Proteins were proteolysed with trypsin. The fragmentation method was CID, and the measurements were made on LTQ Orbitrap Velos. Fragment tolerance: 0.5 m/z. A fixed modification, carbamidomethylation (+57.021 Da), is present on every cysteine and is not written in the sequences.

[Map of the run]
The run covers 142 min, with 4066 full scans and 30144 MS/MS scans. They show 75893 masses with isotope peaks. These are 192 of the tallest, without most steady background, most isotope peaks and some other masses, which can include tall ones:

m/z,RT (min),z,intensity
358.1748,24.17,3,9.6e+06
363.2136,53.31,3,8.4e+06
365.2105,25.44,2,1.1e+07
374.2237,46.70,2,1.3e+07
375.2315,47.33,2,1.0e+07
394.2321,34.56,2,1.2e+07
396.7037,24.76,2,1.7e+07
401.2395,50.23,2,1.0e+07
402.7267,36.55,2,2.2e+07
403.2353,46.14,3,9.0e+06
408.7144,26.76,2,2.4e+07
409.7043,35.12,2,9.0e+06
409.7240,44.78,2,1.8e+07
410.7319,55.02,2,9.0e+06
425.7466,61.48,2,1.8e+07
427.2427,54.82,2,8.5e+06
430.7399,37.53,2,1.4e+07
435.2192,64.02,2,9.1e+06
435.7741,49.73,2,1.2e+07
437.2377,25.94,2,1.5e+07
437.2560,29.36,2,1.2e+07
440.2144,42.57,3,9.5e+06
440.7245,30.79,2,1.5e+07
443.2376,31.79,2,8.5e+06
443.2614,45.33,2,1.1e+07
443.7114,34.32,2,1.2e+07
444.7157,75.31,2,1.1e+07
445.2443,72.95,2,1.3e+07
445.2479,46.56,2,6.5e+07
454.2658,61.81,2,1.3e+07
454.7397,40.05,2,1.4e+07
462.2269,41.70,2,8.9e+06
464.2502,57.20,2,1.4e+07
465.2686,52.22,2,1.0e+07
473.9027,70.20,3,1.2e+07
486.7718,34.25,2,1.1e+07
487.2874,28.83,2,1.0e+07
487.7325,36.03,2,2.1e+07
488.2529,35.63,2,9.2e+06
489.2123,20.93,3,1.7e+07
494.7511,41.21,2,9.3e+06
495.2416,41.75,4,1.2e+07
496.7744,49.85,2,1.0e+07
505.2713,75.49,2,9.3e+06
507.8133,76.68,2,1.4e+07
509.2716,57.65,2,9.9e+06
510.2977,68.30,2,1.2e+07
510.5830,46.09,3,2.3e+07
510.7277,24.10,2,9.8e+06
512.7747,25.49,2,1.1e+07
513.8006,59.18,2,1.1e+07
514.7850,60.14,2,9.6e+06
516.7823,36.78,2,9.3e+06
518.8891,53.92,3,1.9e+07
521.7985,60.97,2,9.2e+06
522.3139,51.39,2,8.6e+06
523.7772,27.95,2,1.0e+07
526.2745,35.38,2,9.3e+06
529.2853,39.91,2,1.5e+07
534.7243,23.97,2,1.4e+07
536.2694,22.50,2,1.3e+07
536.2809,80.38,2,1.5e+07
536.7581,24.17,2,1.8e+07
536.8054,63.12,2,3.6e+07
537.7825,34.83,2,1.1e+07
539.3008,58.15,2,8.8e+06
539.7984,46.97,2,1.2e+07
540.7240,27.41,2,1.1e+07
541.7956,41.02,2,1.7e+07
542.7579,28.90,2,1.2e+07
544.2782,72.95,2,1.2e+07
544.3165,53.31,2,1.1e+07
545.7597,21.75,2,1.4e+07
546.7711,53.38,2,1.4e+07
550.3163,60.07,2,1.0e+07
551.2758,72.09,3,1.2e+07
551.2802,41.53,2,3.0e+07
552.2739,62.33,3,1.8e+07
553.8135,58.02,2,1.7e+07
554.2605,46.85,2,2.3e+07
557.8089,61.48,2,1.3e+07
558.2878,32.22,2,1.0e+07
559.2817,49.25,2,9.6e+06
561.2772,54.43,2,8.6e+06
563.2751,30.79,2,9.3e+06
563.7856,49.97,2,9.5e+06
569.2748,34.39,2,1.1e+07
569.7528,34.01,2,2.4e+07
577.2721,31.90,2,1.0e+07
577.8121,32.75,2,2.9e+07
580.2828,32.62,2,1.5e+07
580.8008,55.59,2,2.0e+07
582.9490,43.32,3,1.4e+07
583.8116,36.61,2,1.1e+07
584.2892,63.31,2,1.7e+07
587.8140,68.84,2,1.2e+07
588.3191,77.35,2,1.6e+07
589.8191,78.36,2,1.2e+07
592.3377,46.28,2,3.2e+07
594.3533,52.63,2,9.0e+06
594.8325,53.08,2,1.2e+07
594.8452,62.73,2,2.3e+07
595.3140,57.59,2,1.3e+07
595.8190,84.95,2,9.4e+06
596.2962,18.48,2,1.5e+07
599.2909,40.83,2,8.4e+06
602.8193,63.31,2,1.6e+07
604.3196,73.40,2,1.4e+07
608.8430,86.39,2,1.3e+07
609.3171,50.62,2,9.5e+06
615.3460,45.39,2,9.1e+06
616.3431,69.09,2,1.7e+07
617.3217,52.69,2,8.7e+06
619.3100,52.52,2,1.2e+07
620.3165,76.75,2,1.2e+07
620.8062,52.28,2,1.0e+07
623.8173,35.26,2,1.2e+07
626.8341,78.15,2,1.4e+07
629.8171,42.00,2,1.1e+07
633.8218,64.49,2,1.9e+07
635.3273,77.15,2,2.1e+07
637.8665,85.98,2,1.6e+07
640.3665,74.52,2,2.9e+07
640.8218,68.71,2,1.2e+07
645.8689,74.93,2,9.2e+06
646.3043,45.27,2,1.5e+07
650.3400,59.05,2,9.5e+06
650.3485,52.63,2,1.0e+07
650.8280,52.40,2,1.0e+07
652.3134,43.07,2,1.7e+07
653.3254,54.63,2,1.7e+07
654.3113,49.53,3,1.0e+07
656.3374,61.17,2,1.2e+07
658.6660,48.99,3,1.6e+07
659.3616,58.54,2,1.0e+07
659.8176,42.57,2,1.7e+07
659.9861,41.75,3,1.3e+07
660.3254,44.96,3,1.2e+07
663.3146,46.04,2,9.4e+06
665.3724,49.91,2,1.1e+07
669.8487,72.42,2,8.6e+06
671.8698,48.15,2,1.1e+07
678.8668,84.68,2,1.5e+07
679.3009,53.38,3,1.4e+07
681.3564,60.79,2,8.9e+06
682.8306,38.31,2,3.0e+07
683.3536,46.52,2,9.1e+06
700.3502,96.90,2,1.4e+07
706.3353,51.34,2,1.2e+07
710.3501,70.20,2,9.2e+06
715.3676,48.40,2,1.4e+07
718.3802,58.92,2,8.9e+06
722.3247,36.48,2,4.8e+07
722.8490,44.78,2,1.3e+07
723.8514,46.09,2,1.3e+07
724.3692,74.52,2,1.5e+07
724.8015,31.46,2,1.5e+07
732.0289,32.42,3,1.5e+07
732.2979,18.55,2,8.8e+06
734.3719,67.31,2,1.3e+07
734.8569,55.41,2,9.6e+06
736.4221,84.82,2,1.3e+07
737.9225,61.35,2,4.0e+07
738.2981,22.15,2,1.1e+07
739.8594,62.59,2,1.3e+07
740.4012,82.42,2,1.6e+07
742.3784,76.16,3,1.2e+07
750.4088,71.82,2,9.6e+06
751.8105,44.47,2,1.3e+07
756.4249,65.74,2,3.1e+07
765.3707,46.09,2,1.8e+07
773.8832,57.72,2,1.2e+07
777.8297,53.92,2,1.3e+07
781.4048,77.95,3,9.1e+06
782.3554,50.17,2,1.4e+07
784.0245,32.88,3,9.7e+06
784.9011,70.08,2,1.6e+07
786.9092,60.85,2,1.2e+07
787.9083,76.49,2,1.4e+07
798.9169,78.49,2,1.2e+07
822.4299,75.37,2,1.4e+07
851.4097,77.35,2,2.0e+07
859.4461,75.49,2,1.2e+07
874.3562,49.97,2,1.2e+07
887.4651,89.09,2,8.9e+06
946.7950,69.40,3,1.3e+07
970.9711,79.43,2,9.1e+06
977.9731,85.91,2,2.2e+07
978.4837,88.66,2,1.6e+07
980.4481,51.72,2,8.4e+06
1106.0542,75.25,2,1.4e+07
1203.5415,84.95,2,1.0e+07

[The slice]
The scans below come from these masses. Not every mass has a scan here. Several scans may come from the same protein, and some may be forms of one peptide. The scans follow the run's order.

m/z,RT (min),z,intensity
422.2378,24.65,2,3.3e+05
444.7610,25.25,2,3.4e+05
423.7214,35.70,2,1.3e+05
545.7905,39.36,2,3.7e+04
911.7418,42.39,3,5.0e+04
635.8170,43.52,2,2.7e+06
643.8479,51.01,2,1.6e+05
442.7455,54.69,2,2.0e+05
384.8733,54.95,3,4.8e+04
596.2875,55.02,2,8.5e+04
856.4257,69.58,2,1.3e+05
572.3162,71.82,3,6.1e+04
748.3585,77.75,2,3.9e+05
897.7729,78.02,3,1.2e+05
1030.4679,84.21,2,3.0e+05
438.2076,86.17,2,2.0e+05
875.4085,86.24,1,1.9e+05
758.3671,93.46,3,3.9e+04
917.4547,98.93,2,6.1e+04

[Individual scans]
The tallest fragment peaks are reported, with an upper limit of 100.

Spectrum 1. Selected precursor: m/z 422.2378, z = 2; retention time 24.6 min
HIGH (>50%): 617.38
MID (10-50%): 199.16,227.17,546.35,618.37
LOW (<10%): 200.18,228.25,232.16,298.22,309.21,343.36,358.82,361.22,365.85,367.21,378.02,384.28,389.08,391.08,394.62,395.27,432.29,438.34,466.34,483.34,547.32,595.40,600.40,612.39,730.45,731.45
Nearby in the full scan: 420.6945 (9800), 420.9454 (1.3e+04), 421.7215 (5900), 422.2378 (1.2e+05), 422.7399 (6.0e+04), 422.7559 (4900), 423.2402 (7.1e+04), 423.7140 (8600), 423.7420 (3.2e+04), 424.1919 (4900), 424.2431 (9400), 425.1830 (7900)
Top candidate: ILANAEGR
P(correct): 0.99
Labelled peaks:
199.16	a2
227.17	b2
232.16	y2
298.22	b3
361.22	y3
365.85	y7^2
432.29	y4
466.34	b5-17
483.34	b5
546.35	y5
547.32	y5 13C
600.40	y6-17
612.39	b6
617.38	y6
618.37	y6 13C
730.45	y7
731.45	y7 13C

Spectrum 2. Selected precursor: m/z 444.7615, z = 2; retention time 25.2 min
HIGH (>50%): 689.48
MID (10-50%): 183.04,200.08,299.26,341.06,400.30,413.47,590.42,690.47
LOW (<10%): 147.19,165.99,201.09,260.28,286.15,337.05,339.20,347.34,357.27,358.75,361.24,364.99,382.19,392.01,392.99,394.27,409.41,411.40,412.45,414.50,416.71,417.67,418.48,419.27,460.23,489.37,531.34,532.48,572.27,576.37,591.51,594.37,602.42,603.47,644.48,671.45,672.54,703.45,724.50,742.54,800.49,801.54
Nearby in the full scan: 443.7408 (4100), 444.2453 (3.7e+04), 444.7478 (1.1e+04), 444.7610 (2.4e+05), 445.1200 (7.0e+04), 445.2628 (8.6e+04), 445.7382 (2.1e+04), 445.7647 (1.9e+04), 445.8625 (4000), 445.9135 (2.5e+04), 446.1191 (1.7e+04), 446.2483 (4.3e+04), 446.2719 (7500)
Top candidate: AQVTQTLK
P(correct): 0.99
Labelled peaks:
183.04	b2-17
200.08	b2
299.26	b3
361.24	y3
400.30	b4
409.41	y7^2
489.37	y4
590.42	y5
591.51	y5 13C
671.45	y6-18
689.48	y6
690.47	y6 13C
800.49	y7-17
801.54	y7-17 13C

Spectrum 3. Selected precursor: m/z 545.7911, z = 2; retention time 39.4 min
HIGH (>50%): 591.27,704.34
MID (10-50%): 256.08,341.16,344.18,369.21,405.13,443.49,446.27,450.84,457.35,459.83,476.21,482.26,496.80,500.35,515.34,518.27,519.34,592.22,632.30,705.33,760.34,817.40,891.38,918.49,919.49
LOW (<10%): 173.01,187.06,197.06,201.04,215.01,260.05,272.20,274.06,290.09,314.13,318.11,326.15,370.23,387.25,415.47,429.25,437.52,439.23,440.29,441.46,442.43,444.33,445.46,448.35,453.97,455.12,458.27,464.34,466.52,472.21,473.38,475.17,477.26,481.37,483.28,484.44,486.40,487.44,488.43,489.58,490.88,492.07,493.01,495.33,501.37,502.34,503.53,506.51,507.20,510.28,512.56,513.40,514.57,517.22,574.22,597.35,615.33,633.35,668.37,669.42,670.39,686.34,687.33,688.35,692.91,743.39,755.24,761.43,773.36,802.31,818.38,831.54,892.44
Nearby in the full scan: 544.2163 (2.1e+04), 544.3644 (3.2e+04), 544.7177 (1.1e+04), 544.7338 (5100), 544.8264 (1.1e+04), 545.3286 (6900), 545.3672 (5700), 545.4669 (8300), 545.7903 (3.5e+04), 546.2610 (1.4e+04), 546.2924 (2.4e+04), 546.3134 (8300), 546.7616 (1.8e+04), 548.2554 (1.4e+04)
Top candidate: SVSLLDAETR
P(correct): 0.99
Labelled peaks:
187.06	b2
256.08	b3-18
274.06	b3
369.21	b4-18
370.23	b4-18 13C
387.25	b4
405.13	y3
476.21	y4
477.26	y4 13C
482.26	b5-18
483.28	b5-18 13C
500.35	b5
501.37	b5 13C
574.22	y5-17
591.27	y5
592.22	y5 13C
597.35	b6-18
615.33	b6
668.37	b7-18
687.33	y6-17
704.34	y6
705.33	y6 13C
817.40	y7
818.38	y7 13C

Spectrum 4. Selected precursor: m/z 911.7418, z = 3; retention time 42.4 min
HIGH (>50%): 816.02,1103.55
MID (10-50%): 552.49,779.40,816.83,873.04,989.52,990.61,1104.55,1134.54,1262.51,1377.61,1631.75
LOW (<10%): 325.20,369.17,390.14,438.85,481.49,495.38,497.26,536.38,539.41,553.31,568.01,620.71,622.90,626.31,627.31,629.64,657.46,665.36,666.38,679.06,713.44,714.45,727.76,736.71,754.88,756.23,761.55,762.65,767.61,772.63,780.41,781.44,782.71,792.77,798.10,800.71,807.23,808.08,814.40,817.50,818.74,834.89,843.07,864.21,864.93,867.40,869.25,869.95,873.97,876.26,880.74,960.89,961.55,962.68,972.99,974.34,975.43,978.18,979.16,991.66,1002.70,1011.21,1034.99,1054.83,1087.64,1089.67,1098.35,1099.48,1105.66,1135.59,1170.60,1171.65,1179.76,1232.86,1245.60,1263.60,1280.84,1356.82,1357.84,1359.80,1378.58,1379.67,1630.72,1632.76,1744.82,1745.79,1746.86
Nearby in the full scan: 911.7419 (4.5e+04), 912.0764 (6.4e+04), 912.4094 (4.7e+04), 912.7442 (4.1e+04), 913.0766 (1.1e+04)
Top candidate: IRHEENPINPGVDQCCTSSYSNR
P(correct): 0.99
Labelled peaks:
438.85	b7^2
536.38	b4
539.41	y4
552.49	b9^2
626.31	y5
627.31	y5 13C
665.36	b5
666.38	b5 13C
679.06	b12^2
713.44	y6
714.45	y6 13C
779.40	b6
780.41	b6 13C
814.40	y7
816.02	y14^2
873.04	y15^2
961.55	a8
974.34	y8
975.43	y8 13C
978.18	y17^2
989.52	b8
990.61	b8 13C
1034.99	y18^2
1099.48	y19^2
1103.55	b9
1104.55	b9 13C
1134.54	y9
1135.59	y9 13C
1262.51	y10
1263.60	y10 13C
1356.82	b12
1377.61	y11
1378.58	y11 13C
1630.72	y14
1744.82	y15
1745.79	y15 13C

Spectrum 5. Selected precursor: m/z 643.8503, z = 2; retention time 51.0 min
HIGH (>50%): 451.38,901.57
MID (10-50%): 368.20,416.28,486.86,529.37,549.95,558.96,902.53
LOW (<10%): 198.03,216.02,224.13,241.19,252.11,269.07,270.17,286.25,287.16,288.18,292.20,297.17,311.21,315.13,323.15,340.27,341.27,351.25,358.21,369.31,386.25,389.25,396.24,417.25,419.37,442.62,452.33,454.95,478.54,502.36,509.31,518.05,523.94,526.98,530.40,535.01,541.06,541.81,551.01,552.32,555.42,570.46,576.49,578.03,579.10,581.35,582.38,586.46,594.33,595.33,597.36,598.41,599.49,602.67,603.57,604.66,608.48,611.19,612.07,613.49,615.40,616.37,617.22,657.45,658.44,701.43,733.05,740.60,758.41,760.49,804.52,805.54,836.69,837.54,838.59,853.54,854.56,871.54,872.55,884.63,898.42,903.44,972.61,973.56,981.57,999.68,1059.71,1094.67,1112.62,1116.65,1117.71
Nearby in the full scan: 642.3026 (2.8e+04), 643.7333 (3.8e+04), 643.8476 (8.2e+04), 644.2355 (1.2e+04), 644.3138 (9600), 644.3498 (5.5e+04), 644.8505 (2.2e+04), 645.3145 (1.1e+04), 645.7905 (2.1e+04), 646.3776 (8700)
Top candidate: AVGSAPM(+15.99)QLQLR
P(correct): 0.99
Labelled peaks:
287.16	a4
358.21	a5
368.20	b5-18
369.31	b5-18 13C
386.25	b5
416.28	y3
417.25	y3 13C
451.38	y7^2
486.86	y8^2
529.37	y4
549.95	y10-18^2
558.96	y10^2
608.48	y11^2
657.45	y5
658.44	y5 13C
804.52	y6
805.54	y6 13C
853.54	b9-18
854.56	b9-18 13C
871.54	b9
872.55	b9 13C
901.57	y7
902.53	y7 13C
972.61	y8
973.56	y8 13C
999.68	b10
1112.62	b11
1116.65	y10
1117.71	y10 13C

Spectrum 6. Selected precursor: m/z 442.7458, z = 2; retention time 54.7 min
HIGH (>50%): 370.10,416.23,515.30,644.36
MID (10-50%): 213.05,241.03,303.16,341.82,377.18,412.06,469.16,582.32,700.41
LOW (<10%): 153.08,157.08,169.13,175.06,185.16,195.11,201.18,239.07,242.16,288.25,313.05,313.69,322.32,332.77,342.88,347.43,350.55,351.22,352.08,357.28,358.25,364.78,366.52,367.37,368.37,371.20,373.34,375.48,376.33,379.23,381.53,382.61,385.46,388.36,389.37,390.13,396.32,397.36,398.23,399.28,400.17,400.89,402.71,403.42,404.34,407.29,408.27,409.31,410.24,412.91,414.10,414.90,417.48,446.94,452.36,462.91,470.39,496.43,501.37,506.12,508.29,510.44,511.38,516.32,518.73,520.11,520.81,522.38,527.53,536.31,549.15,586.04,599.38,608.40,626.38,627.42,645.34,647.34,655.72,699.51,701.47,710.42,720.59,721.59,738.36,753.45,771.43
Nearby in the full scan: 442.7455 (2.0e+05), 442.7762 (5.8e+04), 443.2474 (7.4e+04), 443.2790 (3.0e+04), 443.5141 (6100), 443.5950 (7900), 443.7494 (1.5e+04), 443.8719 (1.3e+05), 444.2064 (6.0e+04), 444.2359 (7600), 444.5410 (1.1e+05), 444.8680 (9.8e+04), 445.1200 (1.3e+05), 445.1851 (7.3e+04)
Top candidate: (-17.03)-QEEVLRK
P(correct): 0.99
Labelled peaks:
213.05	a2
241.03	b2
303.16	y2
352.08	b3-18
370.10	b3
371.20	b3 13C
398.23	y3-18
416.23	y3
469.16	b4
515.30	y4
516.32	y4 13C
582.32	b5
626.38	y5-18
644.36	y5
645.34	y5 13C

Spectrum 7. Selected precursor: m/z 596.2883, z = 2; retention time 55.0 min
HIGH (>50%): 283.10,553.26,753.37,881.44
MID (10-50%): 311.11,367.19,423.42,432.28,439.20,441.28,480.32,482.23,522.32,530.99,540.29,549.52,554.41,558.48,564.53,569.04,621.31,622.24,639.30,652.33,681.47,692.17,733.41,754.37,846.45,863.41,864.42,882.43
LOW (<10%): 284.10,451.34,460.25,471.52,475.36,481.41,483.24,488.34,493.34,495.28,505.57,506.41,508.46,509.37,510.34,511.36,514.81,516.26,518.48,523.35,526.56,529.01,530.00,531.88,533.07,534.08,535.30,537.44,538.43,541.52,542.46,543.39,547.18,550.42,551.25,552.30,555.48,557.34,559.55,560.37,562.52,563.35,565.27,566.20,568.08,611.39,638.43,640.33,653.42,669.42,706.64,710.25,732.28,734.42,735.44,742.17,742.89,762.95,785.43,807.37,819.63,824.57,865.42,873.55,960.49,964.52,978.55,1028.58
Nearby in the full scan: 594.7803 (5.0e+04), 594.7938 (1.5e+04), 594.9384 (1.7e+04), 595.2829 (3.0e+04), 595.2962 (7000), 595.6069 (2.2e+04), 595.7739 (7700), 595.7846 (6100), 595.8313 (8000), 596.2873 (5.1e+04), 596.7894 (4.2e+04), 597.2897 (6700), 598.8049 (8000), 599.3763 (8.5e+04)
Top candidate: YFQTVADYGK
P(correct): 0.99
Labelled peaks:
283.10	a2
311.11	b2
367.19	y3
432.28	y8-18^2
439.20	b3
441.28	y8^2
482.23	y4
483.24	y4 13C
514.81	y9^2
522.32	b4-18
535.30	y5-18
540.29	b4
553.26	y5
554.41	y5 13C
621.31	b5-18
639.30	b5
640.33	b5 13C
652.33	y6
653.42	y6 13C
710.25	b6
753.37	y7
754.37	y7 13C
807.37	b7-18
863.41	y8-18
864.42	y8-17
865.42	y8-17 13C
881.44	y8
882.43	y8 13C
960.49	a8

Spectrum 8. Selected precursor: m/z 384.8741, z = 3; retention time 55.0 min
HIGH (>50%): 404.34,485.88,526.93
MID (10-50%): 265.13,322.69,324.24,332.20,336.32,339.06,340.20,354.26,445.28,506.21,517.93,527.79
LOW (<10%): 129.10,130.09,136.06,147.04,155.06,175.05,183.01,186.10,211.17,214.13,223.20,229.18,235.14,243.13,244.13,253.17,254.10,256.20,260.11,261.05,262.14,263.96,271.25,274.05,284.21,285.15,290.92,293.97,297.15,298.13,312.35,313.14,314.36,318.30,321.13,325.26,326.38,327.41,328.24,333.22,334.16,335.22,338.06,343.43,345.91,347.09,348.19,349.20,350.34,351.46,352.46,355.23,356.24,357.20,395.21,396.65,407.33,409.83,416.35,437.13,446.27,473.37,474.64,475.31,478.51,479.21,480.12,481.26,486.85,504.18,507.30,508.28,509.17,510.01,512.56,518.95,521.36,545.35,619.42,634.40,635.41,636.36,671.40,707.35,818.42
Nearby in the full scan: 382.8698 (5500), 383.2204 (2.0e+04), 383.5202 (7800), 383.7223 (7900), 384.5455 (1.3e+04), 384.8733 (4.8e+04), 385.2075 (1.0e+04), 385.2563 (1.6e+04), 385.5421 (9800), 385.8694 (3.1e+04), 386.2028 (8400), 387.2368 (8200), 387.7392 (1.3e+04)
Top candidate: VPHFPEIGQK via the M+1 peak
P(correct): 0.90
Labelled peaks:
147.04	y1
332.20	y3
334.16	b3
336.32	y6^2
354.26	b6^2
445.28	y4
446.27	y4 13C
481.26	b4
517.93	y9-18^2
526.93	y9^2
671.40	y6
707.35	b6
818.42	y7

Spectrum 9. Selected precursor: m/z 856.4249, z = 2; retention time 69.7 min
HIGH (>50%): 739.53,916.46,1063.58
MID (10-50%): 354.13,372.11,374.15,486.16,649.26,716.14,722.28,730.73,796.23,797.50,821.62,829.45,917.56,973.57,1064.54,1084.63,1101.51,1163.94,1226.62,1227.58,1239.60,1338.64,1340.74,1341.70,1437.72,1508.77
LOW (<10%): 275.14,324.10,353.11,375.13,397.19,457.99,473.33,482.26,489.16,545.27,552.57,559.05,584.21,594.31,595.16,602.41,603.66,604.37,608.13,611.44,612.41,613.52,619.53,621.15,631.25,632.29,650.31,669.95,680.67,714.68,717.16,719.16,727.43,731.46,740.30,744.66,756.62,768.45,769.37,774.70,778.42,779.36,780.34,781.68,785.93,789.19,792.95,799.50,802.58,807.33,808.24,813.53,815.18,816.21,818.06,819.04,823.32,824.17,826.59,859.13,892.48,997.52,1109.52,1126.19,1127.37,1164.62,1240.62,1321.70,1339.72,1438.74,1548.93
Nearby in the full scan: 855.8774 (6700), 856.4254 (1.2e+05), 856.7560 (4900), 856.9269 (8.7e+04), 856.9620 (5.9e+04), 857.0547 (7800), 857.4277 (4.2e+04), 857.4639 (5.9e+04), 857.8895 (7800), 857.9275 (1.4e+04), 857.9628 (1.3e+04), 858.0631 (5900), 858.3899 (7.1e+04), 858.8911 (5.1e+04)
Top candidate: SFHNYFGGSEIVVAGK
P(correct): 0.99
Labelled peaks:
275.14	y3
354.13	b3-18
372.11	b3
374.15	y4
473.33	y5
486.16	b4
631.25	b5-18
632.29	b5-17
649.26	b5
650.31	b5 13C
739.53	y14^2
778.42	b6-18
779.36	b6-17
796.23	b6
802.58	y8
916.46	y10
917.56	y10 13C
997.52	b9
1063.58	y11
1064.54	y11 13C
1109.52	b10-17
1226.62	y12
1227.58	y12 13C
1239.60	b11
1240.62	b11 13C
1338.64	b12
1339.72	b12 13C
1340.74	y13
1341.70	y13 13C
1437.72	b13
1438.74	b13 13C
1508.77	b14

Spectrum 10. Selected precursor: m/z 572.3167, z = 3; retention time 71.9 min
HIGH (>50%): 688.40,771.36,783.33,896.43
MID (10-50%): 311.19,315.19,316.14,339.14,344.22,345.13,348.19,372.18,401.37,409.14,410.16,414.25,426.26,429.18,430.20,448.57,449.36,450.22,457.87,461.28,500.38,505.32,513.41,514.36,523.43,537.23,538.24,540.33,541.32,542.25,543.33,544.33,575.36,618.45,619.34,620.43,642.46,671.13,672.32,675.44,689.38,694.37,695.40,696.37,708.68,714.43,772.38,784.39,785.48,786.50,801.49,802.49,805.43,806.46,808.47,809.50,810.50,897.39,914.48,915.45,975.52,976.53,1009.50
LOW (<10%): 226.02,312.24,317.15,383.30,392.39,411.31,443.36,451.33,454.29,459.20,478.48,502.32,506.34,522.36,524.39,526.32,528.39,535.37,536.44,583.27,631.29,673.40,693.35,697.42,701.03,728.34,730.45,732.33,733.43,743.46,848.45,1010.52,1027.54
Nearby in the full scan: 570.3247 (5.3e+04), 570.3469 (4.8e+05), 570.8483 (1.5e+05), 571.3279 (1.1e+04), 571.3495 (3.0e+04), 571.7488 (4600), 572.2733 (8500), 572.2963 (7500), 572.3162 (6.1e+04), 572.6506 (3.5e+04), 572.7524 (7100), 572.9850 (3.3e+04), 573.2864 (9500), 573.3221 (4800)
Top candidate: NALIEFLLEGTPEIR
P(correct): 0.90
Labelled peaks:
401.37	y7^2 or b7^2
457.87	y8^2 or b8^2
514.36	y4 or y9^2
522.36	b9^2
541.32	b5
688.40	b6
689.38	b6 13C
714.43	b13^2
771.36	b14^2
801.49	y7 or b7
914.48	y8 or b8
1027.54	y9

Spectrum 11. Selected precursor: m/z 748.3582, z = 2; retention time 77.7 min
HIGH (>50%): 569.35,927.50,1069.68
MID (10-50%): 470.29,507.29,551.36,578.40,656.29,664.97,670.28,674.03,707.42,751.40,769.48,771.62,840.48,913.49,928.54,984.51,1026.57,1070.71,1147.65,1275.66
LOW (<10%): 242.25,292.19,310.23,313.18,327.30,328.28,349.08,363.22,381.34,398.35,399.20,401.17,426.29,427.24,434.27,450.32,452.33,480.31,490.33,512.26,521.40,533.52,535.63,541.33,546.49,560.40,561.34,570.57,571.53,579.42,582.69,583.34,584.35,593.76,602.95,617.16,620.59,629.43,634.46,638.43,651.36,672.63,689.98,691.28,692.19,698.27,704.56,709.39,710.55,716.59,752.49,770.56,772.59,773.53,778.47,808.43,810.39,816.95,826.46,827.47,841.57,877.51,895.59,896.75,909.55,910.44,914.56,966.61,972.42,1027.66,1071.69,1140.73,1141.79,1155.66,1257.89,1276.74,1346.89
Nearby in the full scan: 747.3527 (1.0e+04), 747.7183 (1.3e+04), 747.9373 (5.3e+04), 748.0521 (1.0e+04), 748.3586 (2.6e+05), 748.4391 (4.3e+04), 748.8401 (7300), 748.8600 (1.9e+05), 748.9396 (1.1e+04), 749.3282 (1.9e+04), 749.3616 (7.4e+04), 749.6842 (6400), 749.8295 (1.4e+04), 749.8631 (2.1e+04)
Top candidate: AAPTEVSLGSAYQAM
P(correct): 0.99
Labelled peaks:
313.18	a4
452.33	b5-18
470.29	b5
512.26	y4
541.33	a6
551.36	b6-18
569.35	b6
583.34	y5
584.35	y5 13C
638.43	b7-18
656.29	b7
670.28	y6
709.39	y7-18
710.55	y7-18 13C
751.40	b8-18
752.49	b8-18 13C
769.48	b8
770.56	b8 13C
808.43	b9-18
826.46	b9
827.47	b9 13C
840.48	y8
841.57	y8 13C
895.59	b10-18
896.75	b10-18 13C
909.55	y9-18
913.49	b10
914.56	b10 13C
927.50	y9
928.54	y9 13C
966.61	b11-18
984.51	b11
1026.57	y10
1027.66	y10 13C
1147.65	b12
1155.66	y11
1275.66	b13
1276.74	b13 13C

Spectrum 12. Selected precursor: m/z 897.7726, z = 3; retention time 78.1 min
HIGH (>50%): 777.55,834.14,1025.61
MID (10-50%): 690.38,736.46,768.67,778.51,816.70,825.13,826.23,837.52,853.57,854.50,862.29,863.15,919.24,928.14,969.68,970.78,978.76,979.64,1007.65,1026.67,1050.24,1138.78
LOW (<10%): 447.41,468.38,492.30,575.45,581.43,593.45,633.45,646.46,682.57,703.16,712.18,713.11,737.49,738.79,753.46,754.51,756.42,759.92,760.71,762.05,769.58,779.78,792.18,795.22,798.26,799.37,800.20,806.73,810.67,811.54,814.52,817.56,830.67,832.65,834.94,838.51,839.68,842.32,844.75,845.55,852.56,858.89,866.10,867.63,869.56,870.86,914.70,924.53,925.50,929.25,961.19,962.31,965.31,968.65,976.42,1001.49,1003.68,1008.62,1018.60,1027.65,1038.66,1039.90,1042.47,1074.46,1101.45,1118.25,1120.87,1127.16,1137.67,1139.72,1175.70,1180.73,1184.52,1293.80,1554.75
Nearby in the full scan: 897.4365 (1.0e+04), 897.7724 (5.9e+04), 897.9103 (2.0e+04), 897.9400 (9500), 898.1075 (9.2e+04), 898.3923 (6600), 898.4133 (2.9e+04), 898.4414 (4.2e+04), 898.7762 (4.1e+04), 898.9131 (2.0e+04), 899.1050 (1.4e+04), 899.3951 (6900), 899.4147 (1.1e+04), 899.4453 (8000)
Top candidate: HLIQTPSGCGEQNMIGMTPTVIAVH
P(correct): 0.99
Labelled peaks:
492.30	b4
593.45	b5
690.38	b6
712.18	b13^2
736.46	y7
737.49	y7 13C
756.42	y14^2
768.67	b14-18^2
777.55	b7 or b14^2
825.13	b15-18^2
834.14	b15^2
837.52	y8
838.51	y8 13C
853.57	b16-18^2
862.29	b16^2
919.24	b17-18^2
928.14	b17^2
968.65	y9
969.68	b18-18^2
978.76	b18^2
1001.49	y19^2
1007.65	y10-18
1008.62	y10-18 13C
1025.61	y10
1026.67	y10 13C
1050.24	y20^2
1127.16	b21^2
1138.78	y11
1139.72	y11 13C

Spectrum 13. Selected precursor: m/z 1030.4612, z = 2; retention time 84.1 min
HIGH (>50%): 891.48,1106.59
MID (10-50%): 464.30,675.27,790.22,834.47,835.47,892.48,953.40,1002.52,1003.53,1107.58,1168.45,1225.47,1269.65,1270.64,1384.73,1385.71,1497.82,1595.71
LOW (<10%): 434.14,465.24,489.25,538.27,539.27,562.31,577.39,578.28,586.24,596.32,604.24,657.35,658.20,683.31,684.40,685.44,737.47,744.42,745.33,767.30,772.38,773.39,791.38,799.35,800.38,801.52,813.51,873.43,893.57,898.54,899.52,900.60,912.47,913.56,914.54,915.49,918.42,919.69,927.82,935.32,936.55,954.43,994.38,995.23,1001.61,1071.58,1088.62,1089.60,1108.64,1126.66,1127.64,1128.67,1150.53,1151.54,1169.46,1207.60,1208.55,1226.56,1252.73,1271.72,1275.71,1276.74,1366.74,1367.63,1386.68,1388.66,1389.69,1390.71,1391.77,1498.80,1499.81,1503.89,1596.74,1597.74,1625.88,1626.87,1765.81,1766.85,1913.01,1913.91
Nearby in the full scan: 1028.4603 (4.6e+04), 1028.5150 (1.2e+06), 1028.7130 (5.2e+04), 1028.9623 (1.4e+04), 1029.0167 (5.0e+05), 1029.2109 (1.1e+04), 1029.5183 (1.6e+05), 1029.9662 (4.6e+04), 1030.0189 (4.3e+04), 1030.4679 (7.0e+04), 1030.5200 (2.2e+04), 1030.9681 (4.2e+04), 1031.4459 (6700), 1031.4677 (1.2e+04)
Top candidate: ADSCQLDYSQGPCLGLFK via the M+1 peak
P(correct): 0.90
Labelled peaks:
434.14	b4
464.30	y4
465.24	y4 13C
562.31	b5
577.39	y5
578.28	y5 13C
657.35	b6-18
675.27	b6
737.47	y6
772.38	b7-18
790.22	b7
791.38	b7 13C
813.51	y14^2
834.47	y7
835.47	y7 13C
873.43	y8-18
891.48	y8
892.48	y8 13C
935.32	b8-18
953.40	b8
954.43	b8 13C
1002.52	y9-17
1003.53	y9-17 13C
1088.62	y10-18
1089.60	y10-17
1106.59	y10
1107.58	y10 13C
1150.53	b10-18
1168.45	b10
1169.46	b10 13C
1225.47	b11
1226.56	b11 13C
1269.65	y11
1270.64	y11 13C
1366.74	y12-18
1367.63	y12-17
1384.73	y12
1385.71	y12 13C
1497.82	y13
1498.80	y13 13C
1595.71	b14
1596.74	b14 13C
1625.88	y14
1626.87	y14 13C
1765.81	b16
1766.85	b16 13C

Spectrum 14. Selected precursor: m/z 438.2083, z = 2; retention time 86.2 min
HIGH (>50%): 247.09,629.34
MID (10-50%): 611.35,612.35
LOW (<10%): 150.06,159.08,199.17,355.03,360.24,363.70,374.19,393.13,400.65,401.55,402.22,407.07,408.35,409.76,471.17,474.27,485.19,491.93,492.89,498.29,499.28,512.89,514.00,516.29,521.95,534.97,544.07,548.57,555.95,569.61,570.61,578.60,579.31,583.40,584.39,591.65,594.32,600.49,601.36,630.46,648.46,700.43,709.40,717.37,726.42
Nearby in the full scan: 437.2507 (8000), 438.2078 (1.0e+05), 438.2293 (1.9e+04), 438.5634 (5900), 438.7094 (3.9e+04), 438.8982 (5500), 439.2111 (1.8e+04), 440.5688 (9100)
Top candidate: SAGWNIPM
P(correct): 0.99
Labelled peaks:
247.09	y2
360.24	y3
402.22	b4
474.27	y4
498.29	b5-18
499.28	b5-17
516.29	b5
601.36	a6
611.35	b6-18
612.35	b6-17
629.34	b6
630.46	b6 13C
717.37	y6
726.42	b7

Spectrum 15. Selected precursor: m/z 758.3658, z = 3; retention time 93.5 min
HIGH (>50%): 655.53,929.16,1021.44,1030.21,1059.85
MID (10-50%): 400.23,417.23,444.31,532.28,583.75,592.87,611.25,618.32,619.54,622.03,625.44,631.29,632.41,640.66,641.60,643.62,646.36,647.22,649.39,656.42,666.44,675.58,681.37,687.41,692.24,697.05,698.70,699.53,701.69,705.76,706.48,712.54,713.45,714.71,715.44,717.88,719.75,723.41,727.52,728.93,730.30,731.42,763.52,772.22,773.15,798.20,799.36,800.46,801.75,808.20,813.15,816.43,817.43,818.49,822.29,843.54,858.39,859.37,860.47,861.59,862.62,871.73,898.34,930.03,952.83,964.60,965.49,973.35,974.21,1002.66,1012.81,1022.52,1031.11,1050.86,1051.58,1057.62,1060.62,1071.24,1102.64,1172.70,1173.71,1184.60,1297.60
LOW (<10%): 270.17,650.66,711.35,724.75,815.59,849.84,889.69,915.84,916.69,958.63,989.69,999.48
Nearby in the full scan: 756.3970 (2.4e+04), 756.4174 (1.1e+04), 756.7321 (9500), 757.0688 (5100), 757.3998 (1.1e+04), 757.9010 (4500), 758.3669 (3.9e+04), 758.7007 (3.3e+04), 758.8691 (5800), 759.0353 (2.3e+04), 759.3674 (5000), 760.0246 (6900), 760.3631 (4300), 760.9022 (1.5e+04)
Top candidate: TILDDLRTEDHFSVVDFNH
P(correct): 0.99
Labelled peaks:
270.17	y2
417.23	y3
532.28	y4
631.29	y5
632.41	y5 13C
649.39	y16^3
655.53	b11^2
728.93	b12^2
730.30	y6
813.15	b14-18^2
817.43	y7
818.49	y7 13C
822.29	b14^2
858.39	y14^2
871.73	b15^2
929.16	b16^2
964.60	y8
965.49	y8 13C
1002.66	b17^2
1030.21	y17^2
1057.62	b9
1059.85	b18^2
1172.70	b10
1173.71	b10 13C

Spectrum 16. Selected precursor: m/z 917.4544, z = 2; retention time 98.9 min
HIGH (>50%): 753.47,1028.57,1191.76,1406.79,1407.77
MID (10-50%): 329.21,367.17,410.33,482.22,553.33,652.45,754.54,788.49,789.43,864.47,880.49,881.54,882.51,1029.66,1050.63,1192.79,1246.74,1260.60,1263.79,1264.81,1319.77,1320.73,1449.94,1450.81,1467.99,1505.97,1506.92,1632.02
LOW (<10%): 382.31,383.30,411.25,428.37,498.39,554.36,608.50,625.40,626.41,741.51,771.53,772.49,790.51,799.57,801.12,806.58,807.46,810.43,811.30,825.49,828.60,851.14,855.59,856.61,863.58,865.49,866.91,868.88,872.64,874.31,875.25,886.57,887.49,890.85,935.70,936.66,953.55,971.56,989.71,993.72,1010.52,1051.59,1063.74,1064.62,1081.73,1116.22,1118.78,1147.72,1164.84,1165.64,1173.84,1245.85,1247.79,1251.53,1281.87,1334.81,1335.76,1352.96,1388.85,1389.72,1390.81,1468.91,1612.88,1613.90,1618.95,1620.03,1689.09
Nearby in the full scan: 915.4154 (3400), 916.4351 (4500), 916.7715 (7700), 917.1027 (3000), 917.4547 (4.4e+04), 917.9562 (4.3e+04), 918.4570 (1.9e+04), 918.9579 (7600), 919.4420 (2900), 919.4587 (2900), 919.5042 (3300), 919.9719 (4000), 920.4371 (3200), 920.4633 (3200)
Compared with scan 7, the neutral mass is about 642.33 Da heavier. Recurring here: scan 7's y3, y4, y5, y6, y7 and y8. Moved by the same mass: scan 7's b2 to 953.55 (b8 here), b3 to 1081.73 (b9 here), b5 to 1281.87 (b11 here).
Top candidate: QSLVSQYFQTVADYGK
P(correct): 0.99
Labelled peaks:
329.21	b3
367.17	y3
410.33	b4-18
428.37	b4
482.22	y4
498.39	b5-17
553.33	y5
554.36	y5 13C
625.40	b6-18
652.45	y6
753.47	y7
754.54	y7 13C
788.49	b7-18
789.43	b7-17
790.51	b7-17 13C
806.58	b7
863.58	y8-18
864.47	y8-17
865.49	y8-17 13C
881.54	y8
882.51	y8 13C
953.55	b8
1010.52	y9-18
1028.57	y9
1029.66	y9 13C
1063.74	b9-18
1081.73	b9
1165.64	b10-17
1191.76	y10
1192.79	y10 13C
1263.79	b11-18
1281.87	b11
1319.77	y11
1320.73	y11 13C
1334.81	b12-18
1389.72	y12-17
1390.81	y12-17 13C
1406.79	y12
1407.77	y12 13C
1505.97	y13
1506.92	y13 13C
1612.88	b14-18
1613.90	b14-18 13C
1618.95	y14
1620.03	y14 13C

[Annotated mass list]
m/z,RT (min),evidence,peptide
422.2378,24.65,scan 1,ILANAEGR
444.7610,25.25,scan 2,AQVTQTLK
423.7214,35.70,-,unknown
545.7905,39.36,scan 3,SVSLLDAETR
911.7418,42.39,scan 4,IRHEENPINPGVDQCCTSSYSNR
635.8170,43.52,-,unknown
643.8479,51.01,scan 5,AVGSAPM(+15.99)QLQLR
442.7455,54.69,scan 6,(-17.03)-QEEVLRK
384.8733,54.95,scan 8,VPHFPEIGQK via the M+1 peak
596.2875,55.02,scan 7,YFQTVADYGK
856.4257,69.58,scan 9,SFHNYFGGSEIVVAGK
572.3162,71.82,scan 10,NALIEFLLEGTPEIR
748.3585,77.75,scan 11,AAPTEVSLGSAYQAM
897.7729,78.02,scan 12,HLIQTPSGCGEQNMIGMTPTVIAVH
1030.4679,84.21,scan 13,ADSCQLDYSQGPCLGLFK via the M+1 peak
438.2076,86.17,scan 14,SAGWNIPM
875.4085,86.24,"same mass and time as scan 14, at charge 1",SAGWNIPM
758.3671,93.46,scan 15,TILDDLRTEDHFSVVDFNH
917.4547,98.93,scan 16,QSLVSQYFQTVADYGK